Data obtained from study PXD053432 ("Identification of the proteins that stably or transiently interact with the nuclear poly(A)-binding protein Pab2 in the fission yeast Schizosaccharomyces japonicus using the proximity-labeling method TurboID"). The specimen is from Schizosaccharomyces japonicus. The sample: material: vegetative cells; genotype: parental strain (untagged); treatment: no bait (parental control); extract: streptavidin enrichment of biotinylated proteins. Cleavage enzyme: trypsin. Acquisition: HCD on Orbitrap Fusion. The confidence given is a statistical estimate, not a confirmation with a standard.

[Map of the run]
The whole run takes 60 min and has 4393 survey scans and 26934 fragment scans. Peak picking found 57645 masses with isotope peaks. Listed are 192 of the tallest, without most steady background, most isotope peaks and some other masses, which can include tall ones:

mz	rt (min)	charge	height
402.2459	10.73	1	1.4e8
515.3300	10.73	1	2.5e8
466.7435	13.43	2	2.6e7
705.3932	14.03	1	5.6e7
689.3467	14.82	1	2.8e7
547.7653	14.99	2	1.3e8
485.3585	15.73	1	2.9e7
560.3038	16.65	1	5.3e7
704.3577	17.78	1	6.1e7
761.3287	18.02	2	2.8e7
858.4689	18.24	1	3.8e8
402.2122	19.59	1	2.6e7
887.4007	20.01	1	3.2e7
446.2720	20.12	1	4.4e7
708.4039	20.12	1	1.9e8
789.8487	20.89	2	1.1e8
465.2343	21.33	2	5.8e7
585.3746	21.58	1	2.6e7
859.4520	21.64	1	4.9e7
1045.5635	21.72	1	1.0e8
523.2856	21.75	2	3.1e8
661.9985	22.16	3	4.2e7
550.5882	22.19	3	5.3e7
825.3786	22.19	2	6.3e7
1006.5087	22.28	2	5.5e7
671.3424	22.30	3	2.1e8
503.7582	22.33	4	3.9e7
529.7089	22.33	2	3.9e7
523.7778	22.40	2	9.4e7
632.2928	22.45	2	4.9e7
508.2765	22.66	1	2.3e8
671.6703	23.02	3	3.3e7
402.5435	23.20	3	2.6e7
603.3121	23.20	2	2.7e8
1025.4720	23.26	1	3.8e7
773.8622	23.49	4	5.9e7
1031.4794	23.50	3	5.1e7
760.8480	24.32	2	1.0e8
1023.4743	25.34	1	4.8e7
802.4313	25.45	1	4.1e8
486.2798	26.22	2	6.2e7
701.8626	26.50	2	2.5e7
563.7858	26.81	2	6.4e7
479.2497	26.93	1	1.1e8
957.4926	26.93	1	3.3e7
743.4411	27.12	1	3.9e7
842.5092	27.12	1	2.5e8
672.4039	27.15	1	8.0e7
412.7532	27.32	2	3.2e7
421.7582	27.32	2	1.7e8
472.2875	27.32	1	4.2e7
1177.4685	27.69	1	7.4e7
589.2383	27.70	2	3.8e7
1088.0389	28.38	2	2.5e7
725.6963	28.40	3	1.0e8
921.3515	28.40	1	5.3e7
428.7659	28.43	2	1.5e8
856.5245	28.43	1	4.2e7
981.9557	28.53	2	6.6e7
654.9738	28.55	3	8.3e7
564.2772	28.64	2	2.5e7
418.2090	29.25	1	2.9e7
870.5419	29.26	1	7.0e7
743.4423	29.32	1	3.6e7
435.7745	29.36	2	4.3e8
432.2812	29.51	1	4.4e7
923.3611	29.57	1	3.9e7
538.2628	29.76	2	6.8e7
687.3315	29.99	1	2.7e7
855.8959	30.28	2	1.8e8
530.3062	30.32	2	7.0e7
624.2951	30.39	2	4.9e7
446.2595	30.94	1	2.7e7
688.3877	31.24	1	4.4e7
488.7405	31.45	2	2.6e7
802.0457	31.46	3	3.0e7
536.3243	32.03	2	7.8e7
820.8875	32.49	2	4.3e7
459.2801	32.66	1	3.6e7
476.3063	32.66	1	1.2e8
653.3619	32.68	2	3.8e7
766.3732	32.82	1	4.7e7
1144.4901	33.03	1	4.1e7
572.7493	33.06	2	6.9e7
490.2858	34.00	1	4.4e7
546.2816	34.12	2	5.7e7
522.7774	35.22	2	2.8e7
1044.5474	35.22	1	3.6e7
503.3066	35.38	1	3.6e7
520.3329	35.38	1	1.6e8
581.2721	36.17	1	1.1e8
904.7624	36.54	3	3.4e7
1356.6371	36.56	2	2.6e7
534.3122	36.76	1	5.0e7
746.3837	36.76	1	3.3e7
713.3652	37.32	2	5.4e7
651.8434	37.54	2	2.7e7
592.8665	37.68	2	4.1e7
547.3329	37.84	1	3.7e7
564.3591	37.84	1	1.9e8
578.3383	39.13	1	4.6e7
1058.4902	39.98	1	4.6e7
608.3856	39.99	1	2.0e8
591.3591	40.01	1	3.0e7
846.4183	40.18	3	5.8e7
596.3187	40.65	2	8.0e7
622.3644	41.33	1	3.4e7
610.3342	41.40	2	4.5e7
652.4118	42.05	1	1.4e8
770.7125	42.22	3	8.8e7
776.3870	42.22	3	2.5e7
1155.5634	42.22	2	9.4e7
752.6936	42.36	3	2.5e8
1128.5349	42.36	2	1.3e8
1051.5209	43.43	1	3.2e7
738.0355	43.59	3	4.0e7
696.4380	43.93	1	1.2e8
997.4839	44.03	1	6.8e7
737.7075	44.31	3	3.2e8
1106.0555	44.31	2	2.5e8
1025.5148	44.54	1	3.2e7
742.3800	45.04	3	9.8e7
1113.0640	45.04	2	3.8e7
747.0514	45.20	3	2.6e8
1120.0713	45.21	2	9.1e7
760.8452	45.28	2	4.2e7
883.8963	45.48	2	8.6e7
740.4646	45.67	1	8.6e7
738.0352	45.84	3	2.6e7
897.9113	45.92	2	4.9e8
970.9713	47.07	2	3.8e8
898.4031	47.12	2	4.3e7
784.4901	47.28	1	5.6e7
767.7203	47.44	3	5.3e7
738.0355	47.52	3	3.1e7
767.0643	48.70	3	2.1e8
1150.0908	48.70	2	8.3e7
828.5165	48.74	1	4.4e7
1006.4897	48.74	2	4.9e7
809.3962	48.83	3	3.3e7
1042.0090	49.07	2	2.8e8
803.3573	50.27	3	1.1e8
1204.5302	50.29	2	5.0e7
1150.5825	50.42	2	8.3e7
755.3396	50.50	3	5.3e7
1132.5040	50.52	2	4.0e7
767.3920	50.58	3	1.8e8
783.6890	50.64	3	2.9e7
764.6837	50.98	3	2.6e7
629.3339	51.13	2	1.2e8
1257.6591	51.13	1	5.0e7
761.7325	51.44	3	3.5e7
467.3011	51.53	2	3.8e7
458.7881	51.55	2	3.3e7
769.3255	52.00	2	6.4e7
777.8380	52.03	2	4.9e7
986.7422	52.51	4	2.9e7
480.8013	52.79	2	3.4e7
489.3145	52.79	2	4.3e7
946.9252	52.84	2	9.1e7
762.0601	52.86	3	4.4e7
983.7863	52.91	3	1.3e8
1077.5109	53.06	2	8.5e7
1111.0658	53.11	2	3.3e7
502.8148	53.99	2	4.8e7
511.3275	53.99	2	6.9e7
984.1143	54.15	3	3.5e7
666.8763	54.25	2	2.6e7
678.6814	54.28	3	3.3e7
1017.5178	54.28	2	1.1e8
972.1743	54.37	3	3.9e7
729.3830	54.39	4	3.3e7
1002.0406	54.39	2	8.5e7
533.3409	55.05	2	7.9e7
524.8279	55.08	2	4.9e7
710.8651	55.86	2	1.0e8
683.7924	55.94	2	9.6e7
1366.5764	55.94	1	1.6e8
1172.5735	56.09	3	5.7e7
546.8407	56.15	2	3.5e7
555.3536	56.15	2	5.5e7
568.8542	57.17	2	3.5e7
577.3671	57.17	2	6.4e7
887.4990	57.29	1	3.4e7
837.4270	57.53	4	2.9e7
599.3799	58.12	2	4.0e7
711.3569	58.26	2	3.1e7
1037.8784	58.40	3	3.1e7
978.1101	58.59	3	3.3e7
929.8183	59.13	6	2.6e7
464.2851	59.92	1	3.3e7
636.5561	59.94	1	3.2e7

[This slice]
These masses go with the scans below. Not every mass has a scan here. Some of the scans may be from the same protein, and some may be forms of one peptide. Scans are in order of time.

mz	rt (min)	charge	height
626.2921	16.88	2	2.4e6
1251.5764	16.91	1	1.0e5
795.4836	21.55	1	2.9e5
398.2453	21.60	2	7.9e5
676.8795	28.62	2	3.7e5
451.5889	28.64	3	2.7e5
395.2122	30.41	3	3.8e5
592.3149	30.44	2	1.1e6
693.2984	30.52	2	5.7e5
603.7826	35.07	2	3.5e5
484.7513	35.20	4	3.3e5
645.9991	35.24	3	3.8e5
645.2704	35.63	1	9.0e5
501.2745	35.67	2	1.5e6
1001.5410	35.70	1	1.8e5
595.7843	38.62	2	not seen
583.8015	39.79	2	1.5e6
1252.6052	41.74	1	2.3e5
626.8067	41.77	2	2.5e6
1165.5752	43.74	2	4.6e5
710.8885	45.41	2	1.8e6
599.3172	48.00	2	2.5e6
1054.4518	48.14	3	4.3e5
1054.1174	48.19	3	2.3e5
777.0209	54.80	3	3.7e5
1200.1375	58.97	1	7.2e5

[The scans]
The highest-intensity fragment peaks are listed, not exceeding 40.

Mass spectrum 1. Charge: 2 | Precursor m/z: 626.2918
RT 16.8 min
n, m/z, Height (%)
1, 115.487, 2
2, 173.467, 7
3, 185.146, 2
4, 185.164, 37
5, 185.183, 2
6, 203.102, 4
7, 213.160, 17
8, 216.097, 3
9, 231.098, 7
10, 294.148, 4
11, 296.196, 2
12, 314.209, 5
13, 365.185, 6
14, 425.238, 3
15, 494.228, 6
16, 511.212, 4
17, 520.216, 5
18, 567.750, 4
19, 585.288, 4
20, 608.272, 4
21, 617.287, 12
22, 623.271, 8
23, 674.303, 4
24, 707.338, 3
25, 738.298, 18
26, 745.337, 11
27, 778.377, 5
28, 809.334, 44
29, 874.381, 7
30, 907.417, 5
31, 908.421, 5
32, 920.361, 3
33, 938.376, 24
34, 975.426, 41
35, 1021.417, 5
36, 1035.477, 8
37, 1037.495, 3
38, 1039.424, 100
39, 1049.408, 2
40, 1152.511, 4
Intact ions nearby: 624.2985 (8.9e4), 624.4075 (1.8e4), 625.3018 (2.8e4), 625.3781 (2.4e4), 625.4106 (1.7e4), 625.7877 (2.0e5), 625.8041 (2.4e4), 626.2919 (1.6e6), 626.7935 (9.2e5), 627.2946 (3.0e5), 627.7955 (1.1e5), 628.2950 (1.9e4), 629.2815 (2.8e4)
Interpreted peaks: y9+ 1039.424; y7+ 809.334; y9-CH4SO+ 975.426; a2+ 185.164; y8+ 938.376; y6+ 738.298; b2+ 213.160; precursor-H2O++ 617.287; y7-CH4SO+ 745.337; y5+ 623.271; y8-CH4SO+ 874.381; internal TE 231.098; y4+ 494.228; y3+ 365.185; y9++ 520.216; y9-H2O+ 1021.417; b3+ 314.209; y10-H2O++ 567.750; y10+ 1152.511; y2+ 294.148; y6-CH4SO+ 674.303; internal TE-CO 203.102; y9-H2O++ 511.212; y8-H2O+ 920.361; b4-H2O+ 425.238; b3-H2O+ 296.196
Match: VITEADEEAM(ox)K [high, 99%]

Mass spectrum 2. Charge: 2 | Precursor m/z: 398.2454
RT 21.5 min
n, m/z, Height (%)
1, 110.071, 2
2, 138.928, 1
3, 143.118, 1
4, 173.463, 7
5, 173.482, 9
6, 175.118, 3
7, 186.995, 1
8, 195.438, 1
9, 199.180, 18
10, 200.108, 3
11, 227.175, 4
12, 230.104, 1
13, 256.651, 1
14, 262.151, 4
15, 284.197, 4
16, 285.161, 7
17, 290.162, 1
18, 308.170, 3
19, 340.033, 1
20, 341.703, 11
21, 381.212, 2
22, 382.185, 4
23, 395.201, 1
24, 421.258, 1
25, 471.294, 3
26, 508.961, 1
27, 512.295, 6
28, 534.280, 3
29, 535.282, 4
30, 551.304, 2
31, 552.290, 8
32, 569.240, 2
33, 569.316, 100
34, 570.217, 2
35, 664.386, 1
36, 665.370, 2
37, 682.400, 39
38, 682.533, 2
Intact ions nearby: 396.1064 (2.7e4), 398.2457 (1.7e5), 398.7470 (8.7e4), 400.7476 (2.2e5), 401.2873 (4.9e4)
Interpreted peaks: y5+ 569.316; y6+ 682.400; a2+ 199.180; y6++ 341.703; y5-NH3+ 552.290; y5++ 285.161; y4+ 512.295; b2+ 227.175; b3+ 284.197; y2+ 262.151; y3-NH3+ 382.185; y1+ 175.118; internal GIH 308.170; y5-H2O+ 551.304; y6-NH3+ 665.370; immonium H 110.071; y6-H2O+ 664.386; internal LGIH 421.258; internal GIHS 395.201; y4++ 256.651
Match: ILGIHSR [high, 98%]

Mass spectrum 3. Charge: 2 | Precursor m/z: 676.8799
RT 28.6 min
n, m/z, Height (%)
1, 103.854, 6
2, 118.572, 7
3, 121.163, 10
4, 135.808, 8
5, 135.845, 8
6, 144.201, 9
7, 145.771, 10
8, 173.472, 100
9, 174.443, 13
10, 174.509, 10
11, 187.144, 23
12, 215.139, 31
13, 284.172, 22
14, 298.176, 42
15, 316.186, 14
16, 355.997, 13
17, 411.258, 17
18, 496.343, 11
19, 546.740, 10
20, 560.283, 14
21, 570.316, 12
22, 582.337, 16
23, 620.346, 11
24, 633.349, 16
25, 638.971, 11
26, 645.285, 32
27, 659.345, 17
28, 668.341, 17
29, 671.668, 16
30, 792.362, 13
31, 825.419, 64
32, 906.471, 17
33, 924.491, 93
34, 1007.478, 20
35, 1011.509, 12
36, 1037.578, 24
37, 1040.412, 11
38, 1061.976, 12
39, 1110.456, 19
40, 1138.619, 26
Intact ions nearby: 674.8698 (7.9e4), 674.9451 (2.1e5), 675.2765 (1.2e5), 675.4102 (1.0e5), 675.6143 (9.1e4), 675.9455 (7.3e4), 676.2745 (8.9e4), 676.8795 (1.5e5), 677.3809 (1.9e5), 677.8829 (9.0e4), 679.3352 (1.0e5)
Interpreted peaks: y8+ 924.491; y7+ 825.419; b3-H2O+ 298.176; b2+ 215.139; y10+ 1138.619; y9+ 1037.578; a2+ 187.144; y2+ 284.172; b4-H2O+ 411.258; y8-H2O+ 906.471; y5+ 582.337; b3+ 316.186; y11++ 620.346
Match: LTTIVNEANIHK [high, 99%]

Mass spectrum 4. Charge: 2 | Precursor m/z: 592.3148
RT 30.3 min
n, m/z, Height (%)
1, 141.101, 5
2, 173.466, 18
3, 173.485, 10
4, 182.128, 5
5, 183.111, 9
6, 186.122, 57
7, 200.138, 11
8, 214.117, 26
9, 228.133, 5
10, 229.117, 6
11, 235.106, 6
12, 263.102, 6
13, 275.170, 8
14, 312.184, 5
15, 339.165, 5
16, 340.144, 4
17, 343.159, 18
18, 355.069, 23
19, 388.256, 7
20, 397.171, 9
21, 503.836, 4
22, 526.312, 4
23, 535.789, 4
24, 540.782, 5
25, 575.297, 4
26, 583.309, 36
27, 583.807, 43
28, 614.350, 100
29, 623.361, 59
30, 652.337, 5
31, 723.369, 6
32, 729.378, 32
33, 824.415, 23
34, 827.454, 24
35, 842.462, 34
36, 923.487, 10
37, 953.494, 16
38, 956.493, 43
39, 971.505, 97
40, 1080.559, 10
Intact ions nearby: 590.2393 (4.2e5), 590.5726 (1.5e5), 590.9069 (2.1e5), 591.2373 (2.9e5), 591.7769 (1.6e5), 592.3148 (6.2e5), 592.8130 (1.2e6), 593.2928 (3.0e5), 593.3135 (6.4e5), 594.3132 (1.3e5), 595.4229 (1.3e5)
Interpreted peaks: y5+ 623.361; y8+ 956.493; precursor-NH3++ 583.807; precursor-H2O++ 583.309; y7+ 827.454; a2+ 200.138; b4-NH3+ 397.171; b2+ 228.133; y5++ 312.184; b3-H2O+ 339.165; y4+ 526.312; b3-NH3+ 340.144
Match: QVEGFPTHLR [fairly high, 90%]

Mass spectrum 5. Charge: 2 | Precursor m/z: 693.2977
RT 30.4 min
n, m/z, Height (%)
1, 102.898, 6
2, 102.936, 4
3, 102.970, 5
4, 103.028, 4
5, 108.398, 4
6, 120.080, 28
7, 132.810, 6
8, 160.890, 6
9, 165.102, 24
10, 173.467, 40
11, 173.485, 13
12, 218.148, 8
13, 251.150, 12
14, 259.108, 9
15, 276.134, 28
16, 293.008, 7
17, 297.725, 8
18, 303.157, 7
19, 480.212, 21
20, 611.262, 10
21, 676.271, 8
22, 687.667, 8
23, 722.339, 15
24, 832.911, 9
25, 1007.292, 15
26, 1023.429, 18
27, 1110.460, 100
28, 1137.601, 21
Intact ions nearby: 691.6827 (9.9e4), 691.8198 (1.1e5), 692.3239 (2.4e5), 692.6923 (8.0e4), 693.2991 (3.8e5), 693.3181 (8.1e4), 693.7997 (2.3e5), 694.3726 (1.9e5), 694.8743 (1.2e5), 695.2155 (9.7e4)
Interpreted peaks: y10+ 1110.460; b2+ 276.134; immonium F 120.080; y4+ 480.212; y9+ 1023.429; y6+ 722.339; b2-NH3+ 259.108
Match: FQSGEDLESMDK [fairly high, 90%]

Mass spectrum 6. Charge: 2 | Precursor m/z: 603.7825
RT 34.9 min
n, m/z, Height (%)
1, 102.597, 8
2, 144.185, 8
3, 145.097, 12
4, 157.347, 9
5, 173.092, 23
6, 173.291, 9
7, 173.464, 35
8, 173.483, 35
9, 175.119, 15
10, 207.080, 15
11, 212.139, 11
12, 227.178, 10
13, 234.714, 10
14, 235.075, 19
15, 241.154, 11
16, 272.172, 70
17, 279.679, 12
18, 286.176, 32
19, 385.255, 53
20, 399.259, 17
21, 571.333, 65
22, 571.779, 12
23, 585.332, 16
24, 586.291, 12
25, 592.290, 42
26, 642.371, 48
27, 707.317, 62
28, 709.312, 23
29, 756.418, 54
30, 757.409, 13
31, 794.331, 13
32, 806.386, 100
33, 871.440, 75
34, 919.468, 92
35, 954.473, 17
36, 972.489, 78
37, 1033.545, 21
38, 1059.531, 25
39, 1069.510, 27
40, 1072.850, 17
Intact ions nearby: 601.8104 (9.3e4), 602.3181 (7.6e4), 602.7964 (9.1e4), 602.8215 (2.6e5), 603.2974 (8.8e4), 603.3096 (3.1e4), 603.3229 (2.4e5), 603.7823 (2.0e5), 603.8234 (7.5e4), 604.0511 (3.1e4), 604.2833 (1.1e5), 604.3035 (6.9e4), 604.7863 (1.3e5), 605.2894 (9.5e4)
Interpreted peaks: y8+ 972.489; y7+ 871.440; y2+ 272.172; y4+ 571.333; y6+ 756.418; y3+ 385.255; y5+ 642.371; y9+ 1059.531; b2+ 235.075; y8-H2O+ 954.473; y1+ 175.119; a2+ 207.080; precursor-CH4SO++ 571.779
Match: M(ox)STDNAWLPR [high, 99%]

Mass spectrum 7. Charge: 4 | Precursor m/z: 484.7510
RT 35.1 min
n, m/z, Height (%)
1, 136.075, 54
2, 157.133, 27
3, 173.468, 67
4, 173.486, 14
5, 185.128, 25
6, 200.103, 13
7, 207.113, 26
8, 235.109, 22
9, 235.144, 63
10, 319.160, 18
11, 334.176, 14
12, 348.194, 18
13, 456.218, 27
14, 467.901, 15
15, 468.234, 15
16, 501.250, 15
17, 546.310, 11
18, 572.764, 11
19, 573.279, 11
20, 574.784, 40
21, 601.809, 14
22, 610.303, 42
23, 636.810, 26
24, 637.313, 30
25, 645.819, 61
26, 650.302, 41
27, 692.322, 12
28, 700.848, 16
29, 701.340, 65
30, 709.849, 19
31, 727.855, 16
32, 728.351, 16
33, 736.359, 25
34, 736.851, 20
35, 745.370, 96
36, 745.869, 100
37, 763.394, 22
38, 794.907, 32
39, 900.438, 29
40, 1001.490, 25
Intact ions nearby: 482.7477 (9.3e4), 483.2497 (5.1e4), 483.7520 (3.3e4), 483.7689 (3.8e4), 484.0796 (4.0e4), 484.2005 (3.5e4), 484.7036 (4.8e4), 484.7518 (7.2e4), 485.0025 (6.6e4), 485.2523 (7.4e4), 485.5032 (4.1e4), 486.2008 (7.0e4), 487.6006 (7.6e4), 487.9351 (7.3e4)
Interpreted peaks: y14++ isotope 745.869; y14++ 745.370; y13-NH3++ 701.340; y12++ 645.819; immonium Y 136.075; y11++ 610.303; y6+ 650.302; y10++ 574.784; y15++ 794.907; y12-NH3++ 637.313; y8+ 900.438; y4+ 456.218; a2+ 157.133; y12-H2O++ 636.810; internal AY-CO 207.113; y9+ 1001.490; b2+ 185.128; y14-H2O++ 736.359; internal AY 235.109; y7+ 763.394; y14-NH3++ 736.851; y13++ 709.849; b3+ 348.194; y3+ 319.160; y13-H2O++ 700.848; y9++ 501.250; internal AYV 334.176; internal AQ 200.103
Match: IAYVAQAAFTHLGHHGDK [high, 99%]

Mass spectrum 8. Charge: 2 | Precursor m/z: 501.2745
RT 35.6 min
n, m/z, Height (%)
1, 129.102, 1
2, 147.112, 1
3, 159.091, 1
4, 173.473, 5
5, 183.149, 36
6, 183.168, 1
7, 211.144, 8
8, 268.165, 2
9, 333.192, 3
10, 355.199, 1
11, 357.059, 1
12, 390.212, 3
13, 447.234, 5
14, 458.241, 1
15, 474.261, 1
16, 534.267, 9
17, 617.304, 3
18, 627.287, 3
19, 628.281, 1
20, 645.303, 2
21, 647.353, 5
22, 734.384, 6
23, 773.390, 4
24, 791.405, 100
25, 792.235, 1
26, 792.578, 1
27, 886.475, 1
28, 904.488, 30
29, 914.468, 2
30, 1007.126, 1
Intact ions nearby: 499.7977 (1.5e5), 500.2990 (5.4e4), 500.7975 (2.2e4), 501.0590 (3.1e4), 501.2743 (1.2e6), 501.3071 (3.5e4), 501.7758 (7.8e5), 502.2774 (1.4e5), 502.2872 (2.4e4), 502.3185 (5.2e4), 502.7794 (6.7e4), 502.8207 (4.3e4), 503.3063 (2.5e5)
Interpreted peaks: y8+ 791.405; a2+ 183.149; y9+ 904.488; y5+ 534.267; b2+ 211.144; y7+ 734.384; y6+ 647.353; y4+ 447.234; y8-H2O+ 773.390; y2+ 333.192; y3+ 390.212; b3+ 268.165; y1+ 147.112; immonium W 159.091; b4+ 355.199; y1-H2O+ 129.102; y9-H2O+ 886.475
Match: PIGSLSGGWK [high, 99%]

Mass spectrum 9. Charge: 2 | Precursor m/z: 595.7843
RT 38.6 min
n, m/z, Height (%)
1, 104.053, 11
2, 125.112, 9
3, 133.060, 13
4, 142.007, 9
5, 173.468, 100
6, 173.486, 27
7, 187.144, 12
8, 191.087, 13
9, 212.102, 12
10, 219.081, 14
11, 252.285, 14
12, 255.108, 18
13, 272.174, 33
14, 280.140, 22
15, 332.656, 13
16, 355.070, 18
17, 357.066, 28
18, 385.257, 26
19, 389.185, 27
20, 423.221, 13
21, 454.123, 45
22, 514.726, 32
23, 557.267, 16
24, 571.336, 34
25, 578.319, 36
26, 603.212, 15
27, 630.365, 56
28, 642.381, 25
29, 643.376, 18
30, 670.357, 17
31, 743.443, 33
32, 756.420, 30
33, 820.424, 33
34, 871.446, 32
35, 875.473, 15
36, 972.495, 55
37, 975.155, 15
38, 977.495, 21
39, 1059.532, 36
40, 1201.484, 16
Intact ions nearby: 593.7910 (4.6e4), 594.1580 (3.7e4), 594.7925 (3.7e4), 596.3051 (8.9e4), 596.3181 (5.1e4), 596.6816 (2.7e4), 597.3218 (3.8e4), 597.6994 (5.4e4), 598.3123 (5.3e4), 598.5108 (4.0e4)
Compared with scan 6, this peptide measures about 16.00 Da lighter. The peaks in common include scan 6's y2+, y3+, y4+, y5+, y6+, y7+, y8+ and y9+. Shifted by that mass: scan 6's b2+ to 219.081.
Interpreted peaks: y8+ 972.495; y9+ 1059.532; y4+ 571.336; y2+ 272.174; y7+ 871.446; y6+ 756.420; y3+ 385.257; y5+ 642.381; b6-NH3+ 603.212; b2+ 219.081; a2+ 191.087; immonium M 104.053
Match: MSTDNAWLPR [high, 99%]

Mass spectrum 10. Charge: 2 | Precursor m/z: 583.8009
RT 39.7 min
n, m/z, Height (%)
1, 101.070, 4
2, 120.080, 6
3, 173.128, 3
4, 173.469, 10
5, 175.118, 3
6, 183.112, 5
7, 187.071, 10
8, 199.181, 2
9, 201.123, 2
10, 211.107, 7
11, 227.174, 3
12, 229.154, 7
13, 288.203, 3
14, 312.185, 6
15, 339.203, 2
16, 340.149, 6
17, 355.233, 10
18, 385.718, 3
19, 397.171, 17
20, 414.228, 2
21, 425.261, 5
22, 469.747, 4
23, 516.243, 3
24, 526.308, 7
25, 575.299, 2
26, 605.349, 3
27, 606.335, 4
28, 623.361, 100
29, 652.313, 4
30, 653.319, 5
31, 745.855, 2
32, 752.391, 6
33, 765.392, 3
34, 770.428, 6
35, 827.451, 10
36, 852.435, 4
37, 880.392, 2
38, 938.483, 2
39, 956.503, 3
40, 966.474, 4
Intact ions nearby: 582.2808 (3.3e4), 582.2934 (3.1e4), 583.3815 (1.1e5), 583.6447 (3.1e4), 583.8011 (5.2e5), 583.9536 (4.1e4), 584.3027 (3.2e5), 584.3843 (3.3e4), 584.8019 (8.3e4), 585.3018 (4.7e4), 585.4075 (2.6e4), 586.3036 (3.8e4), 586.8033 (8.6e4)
Relative to scan 4, this peptide measures about 17.03 Da lighter. Recurring here: that scan's y4+, y5+, y5++, y7+ and y8+. Shifted by that mass: scan 4's b2+ to 211.107.
Interpreted peaks: y5+ 623.361; b4+ 397.171; y7+ 827.451; internal EG 187.071; b2+ 211.107; y4+ 526.308; y5++ 312.185; immonium F 120.080; b3+ 340.149; y6+ 770.428; y3+ 425.261; a2+ 183.112; y8-H2O++ 469.747; y5-NH3+ 606.335; immonium Q 101.070; y1+ 175.118; y5-H2O+ 605.349; y2+ 288.203; y8+ 956.503; y6++ 385.718; y7++ 414.228; y8-H2O+ 938.483
Match: (pyro)-QVEGFPTHLR [high, 99%]

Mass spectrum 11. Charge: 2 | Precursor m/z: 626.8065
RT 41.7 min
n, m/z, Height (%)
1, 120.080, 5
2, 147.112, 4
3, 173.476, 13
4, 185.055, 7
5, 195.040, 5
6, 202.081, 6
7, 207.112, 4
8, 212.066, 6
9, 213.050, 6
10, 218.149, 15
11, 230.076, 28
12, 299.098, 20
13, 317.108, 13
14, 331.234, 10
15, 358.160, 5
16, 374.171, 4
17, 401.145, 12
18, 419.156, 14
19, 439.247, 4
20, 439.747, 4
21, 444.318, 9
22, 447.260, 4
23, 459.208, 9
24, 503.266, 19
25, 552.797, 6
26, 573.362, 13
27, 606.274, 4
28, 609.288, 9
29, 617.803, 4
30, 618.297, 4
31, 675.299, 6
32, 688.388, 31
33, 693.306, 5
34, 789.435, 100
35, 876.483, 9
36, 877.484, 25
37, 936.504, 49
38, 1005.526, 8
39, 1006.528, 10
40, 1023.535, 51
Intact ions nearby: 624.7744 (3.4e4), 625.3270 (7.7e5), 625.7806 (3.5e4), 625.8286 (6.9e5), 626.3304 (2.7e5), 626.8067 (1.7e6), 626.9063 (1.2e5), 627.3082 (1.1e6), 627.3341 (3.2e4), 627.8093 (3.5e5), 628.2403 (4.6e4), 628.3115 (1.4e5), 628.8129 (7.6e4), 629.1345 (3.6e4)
Interpreted peaks: y7+ 789.435; y9+ 1023.535; y8+ 936.504; y6+ 688.388; b2+ 230.076; b3-H2O+ 299.098; y9-H2O++ 503.266; y2+ 218.149; y5+ 573.362; b3+ 317.108; y3+ 331.234; internal TDEL 459.208; y4+ 444.318; y9-H2O+ 1005.526; b2-NH3+ 213.050; b2-H2O+ 212.066; a2+ 202.081; immonium F 120.080; internal DEL 358.160; y1+ 147.112; precursor-NH3++ 618.297; precursor-H2O++ 617.803
Match: DNSFTDELIAK [high, 99%]

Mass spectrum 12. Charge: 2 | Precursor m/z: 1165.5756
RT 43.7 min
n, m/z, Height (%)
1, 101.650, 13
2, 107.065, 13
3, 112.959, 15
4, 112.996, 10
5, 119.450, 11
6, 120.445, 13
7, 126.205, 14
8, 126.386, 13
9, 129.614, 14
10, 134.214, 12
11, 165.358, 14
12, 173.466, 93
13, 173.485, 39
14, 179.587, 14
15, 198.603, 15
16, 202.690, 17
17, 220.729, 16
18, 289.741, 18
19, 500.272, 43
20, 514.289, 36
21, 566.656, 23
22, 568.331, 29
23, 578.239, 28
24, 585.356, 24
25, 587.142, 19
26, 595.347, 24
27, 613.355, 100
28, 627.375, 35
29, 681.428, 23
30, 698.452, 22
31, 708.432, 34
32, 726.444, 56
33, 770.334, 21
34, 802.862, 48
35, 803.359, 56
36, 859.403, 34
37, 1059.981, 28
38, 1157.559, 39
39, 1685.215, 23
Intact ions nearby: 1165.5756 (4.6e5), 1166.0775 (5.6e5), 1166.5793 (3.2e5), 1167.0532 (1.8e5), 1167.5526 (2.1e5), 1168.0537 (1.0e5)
Interpreted peaks: b6+ 613.355; b7+ 726.444; y13++ isotope 803.359; y13++ 802.862; b5+ 500.272; b7-H2O+ 708.432; y14++ 859.403; y4+ 578.239; b6-H2O+ 595.347
Match: VLTGELLPTTGEIYQHENC(cam)R [low, 60%]

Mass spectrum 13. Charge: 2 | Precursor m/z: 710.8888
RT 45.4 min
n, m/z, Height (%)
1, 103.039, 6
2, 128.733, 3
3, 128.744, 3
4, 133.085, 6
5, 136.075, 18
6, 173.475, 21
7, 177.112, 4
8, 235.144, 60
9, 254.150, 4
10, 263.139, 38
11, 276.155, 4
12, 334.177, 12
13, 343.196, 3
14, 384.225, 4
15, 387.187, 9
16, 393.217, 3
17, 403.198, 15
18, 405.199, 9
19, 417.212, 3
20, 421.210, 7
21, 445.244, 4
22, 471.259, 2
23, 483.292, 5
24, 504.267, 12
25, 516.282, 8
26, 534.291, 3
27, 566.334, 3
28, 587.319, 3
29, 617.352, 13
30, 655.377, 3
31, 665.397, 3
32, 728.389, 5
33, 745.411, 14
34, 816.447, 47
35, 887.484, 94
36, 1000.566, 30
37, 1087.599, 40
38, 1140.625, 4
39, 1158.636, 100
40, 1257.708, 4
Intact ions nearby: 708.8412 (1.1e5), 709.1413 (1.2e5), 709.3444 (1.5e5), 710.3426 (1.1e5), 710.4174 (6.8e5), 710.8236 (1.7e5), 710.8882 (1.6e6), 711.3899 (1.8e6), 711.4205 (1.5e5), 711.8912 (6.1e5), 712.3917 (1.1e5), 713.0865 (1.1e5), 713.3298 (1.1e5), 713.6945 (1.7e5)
Interpreted peaks: y11+ 1158.636; y8+ 887.484; a2+ 235.144; y7+ 816.447; y10+ 1087.599; b2+ 263.139; y9+ 1000.566; immonium Y 136.075; b4-H2O+ 403.198; y6+ 745.411; y5+ 617.352; b3+ 334.177; y4+ 504.267; y3+ 405.199; y3-H2O+ 387.187; b5-H2O+ 516.282; b4+ 421.210; y6-NH3+ 728.389; y2+ 276.155; y12+ 1257.708; internal IAAQ 384.225; y11-H2O+ 1140.625; b6-H2O+ 587.319; internal ASIA 343.196; b5+ 534.291
Match: YVASIAAQLVEEK [high, 99%]

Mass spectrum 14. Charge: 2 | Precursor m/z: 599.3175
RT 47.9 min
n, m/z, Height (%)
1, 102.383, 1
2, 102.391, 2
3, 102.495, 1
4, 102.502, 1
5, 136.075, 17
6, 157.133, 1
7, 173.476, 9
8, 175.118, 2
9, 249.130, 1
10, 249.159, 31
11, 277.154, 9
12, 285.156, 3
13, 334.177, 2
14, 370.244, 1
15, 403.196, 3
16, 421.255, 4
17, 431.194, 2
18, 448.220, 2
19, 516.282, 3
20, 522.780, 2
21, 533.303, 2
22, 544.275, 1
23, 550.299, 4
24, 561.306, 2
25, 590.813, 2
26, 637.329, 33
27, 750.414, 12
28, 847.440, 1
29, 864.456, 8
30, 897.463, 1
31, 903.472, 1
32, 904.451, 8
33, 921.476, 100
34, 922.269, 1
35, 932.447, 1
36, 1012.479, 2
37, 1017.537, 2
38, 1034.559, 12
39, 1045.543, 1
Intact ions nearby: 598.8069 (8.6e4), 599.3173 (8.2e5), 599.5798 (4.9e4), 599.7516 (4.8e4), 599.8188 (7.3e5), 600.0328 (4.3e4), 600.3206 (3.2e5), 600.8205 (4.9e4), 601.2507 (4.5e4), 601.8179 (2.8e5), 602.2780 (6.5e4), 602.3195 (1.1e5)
Interpreted peaks: y8+ 921.476; y5+ 637.329; a2+ 249.159; immonium Y 136.075; y6+ 750.414; y9+ 1034.559; b2+ 277.154; y7+ 864.456; y8-NH3+ 904.451; y3+ 421.255; y4+ 550.299; internal LGN 285.156; b4+ 448.220; b3+ 334.177; y1+ 175.118; b5+ 561.306; b4-NH3+ 431.194; y9-NH3+ 1017.537; y8-H2O+ 903.472; y7-NH3+ 847.440; b5-NH3+ 544.275
Match: YLGNLSEFVR [high, 99%]

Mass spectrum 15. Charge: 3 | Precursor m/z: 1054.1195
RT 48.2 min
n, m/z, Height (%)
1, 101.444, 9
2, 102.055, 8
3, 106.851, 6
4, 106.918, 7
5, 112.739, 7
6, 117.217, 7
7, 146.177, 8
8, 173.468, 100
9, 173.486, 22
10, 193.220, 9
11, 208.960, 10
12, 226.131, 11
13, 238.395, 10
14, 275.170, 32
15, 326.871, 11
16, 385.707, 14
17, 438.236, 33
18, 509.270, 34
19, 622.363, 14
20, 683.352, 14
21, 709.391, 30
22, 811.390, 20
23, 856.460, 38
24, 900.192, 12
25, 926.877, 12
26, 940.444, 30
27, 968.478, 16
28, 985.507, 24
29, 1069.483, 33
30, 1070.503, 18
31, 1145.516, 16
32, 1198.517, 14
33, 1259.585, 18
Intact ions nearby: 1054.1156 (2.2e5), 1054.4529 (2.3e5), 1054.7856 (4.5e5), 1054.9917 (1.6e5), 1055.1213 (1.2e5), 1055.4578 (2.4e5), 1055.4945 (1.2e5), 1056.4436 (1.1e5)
Interpreted peaks: y8+ 856.460; y5+ 509.270; b11+ 1069.483; y4+ 438.236; y3+ 275.170; y7+ 709.391; b10+ 940.444; y9+ 985.507; b9+ 811.390; y11+ 1259.585; y9-NH3+ 968.478; y10+ 1145.516; b12+ 1198.517; y6+ 622.363; immonium E 102.055
Match: IPGGASQAEEEEEGEDLC(cam)NC(cam)EFSLAYGAK [fairly high, 90%]

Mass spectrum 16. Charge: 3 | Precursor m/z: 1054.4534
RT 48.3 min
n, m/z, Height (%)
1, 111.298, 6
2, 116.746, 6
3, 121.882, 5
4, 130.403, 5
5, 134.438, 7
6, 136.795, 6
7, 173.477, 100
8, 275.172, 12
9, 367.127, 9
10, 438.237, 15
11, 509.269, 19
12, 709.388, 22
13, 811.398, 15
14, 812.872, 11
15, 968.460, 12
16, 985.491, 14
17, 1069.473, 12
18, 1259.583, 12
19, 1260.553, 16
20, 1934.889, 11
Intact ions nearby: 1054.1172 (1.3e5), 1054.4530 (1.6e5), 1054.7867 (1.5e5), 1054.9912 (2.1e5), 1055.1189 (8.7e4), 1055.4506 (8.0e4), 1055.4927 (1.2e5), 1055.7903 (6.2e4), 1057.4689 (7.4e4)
Interpreted peaks: y7+ 709.388; y5+ 509.269; y4+ 438.237; b9+ 811.398; y9+ 985.491; b11+ 1069.473; y11+ 1259.583; y3+ 275.172; y9-NH3+ 968.460
Match: IPGGASQAEEEEEGEDLC(cam)NC(cam)EFSLAYGAK as its M+1 isotope [fairly high, 90%]

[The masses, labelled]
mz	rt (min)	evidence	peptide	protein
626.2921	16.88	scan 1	VITEADEEAM(ox)K	tef3
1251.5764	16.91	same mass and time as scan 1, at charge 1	VITEADEEAM(ox)K	tef3
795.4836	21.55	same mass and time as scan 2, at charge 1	ILGIHSR	tef3
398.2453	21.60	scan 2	ILGIHSR	tef3
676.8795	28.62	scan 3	LTTIVNEANIHK	tef3
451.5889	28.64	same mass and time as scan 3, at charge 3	LTTIVNEANIHK	tef3
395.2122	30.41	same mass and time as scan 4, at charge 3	QVEGFPTHLR	tef3
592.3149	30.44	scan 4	QVEGFPTHLR	tef3
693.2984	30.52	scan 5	FQSGEDLESMDK	tef3
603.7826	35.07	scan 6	M(ox)STDNAWLPR	tef3
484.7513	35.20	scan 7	IAYVAQAAFTHLGHHGDK	tef3
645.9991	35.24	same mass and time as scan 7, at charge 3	IAYVAQAAFTHLGHHGDK	tef3
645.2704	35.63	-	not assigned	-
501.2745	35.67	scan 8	PIGSLSGGWK	tef3
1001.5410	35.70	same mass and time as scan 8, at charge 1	PIGSLSGGWK	tef3
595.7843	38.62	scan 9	MSTDNAWLPR	tef3
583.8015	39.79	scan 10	(pyro)-QVEGFPTHLR	tef3
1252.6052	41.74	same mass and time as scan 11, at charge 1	DNSFTDELIAK	tef3
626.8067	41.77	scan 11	DNSFTDELIAK	tef3
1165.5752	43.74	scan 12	VLTGELLPTTGEIYQHENC(cam)R (uncertain)	tef3, if the peptide is right
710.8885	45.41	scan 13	YVASIAAQLVEEK	tef3
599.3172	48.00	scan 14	YLGNLSEFVR	tef3
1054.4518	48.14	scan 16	IPGGASQAEEEEEGEDLC(cam)NC(cam)EFSLAYGAK as its M+1 isotope	tef3
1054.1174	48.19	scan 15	IPGGASQAEEEEEGEDLC(cam)NC(cam)EFSLAYGAK	tef3
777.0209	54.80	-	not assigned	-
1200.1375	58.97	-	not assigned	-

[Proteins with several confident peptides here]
- Scans 1, 2, 3, 4, 5, 6, 7, 8, 9, 10, 11, 13, 14, 15 and 16: 12 peptides of Elongation factor 3 (tef3, B6K119). These scans cover residues 369-381, 396-407, 420-448, 485-494, 535-555, 628-637, 740-757, 767-778, 782-792, 805-811 and 841-850 of its 1048 residues. Scan 12 may belong here too.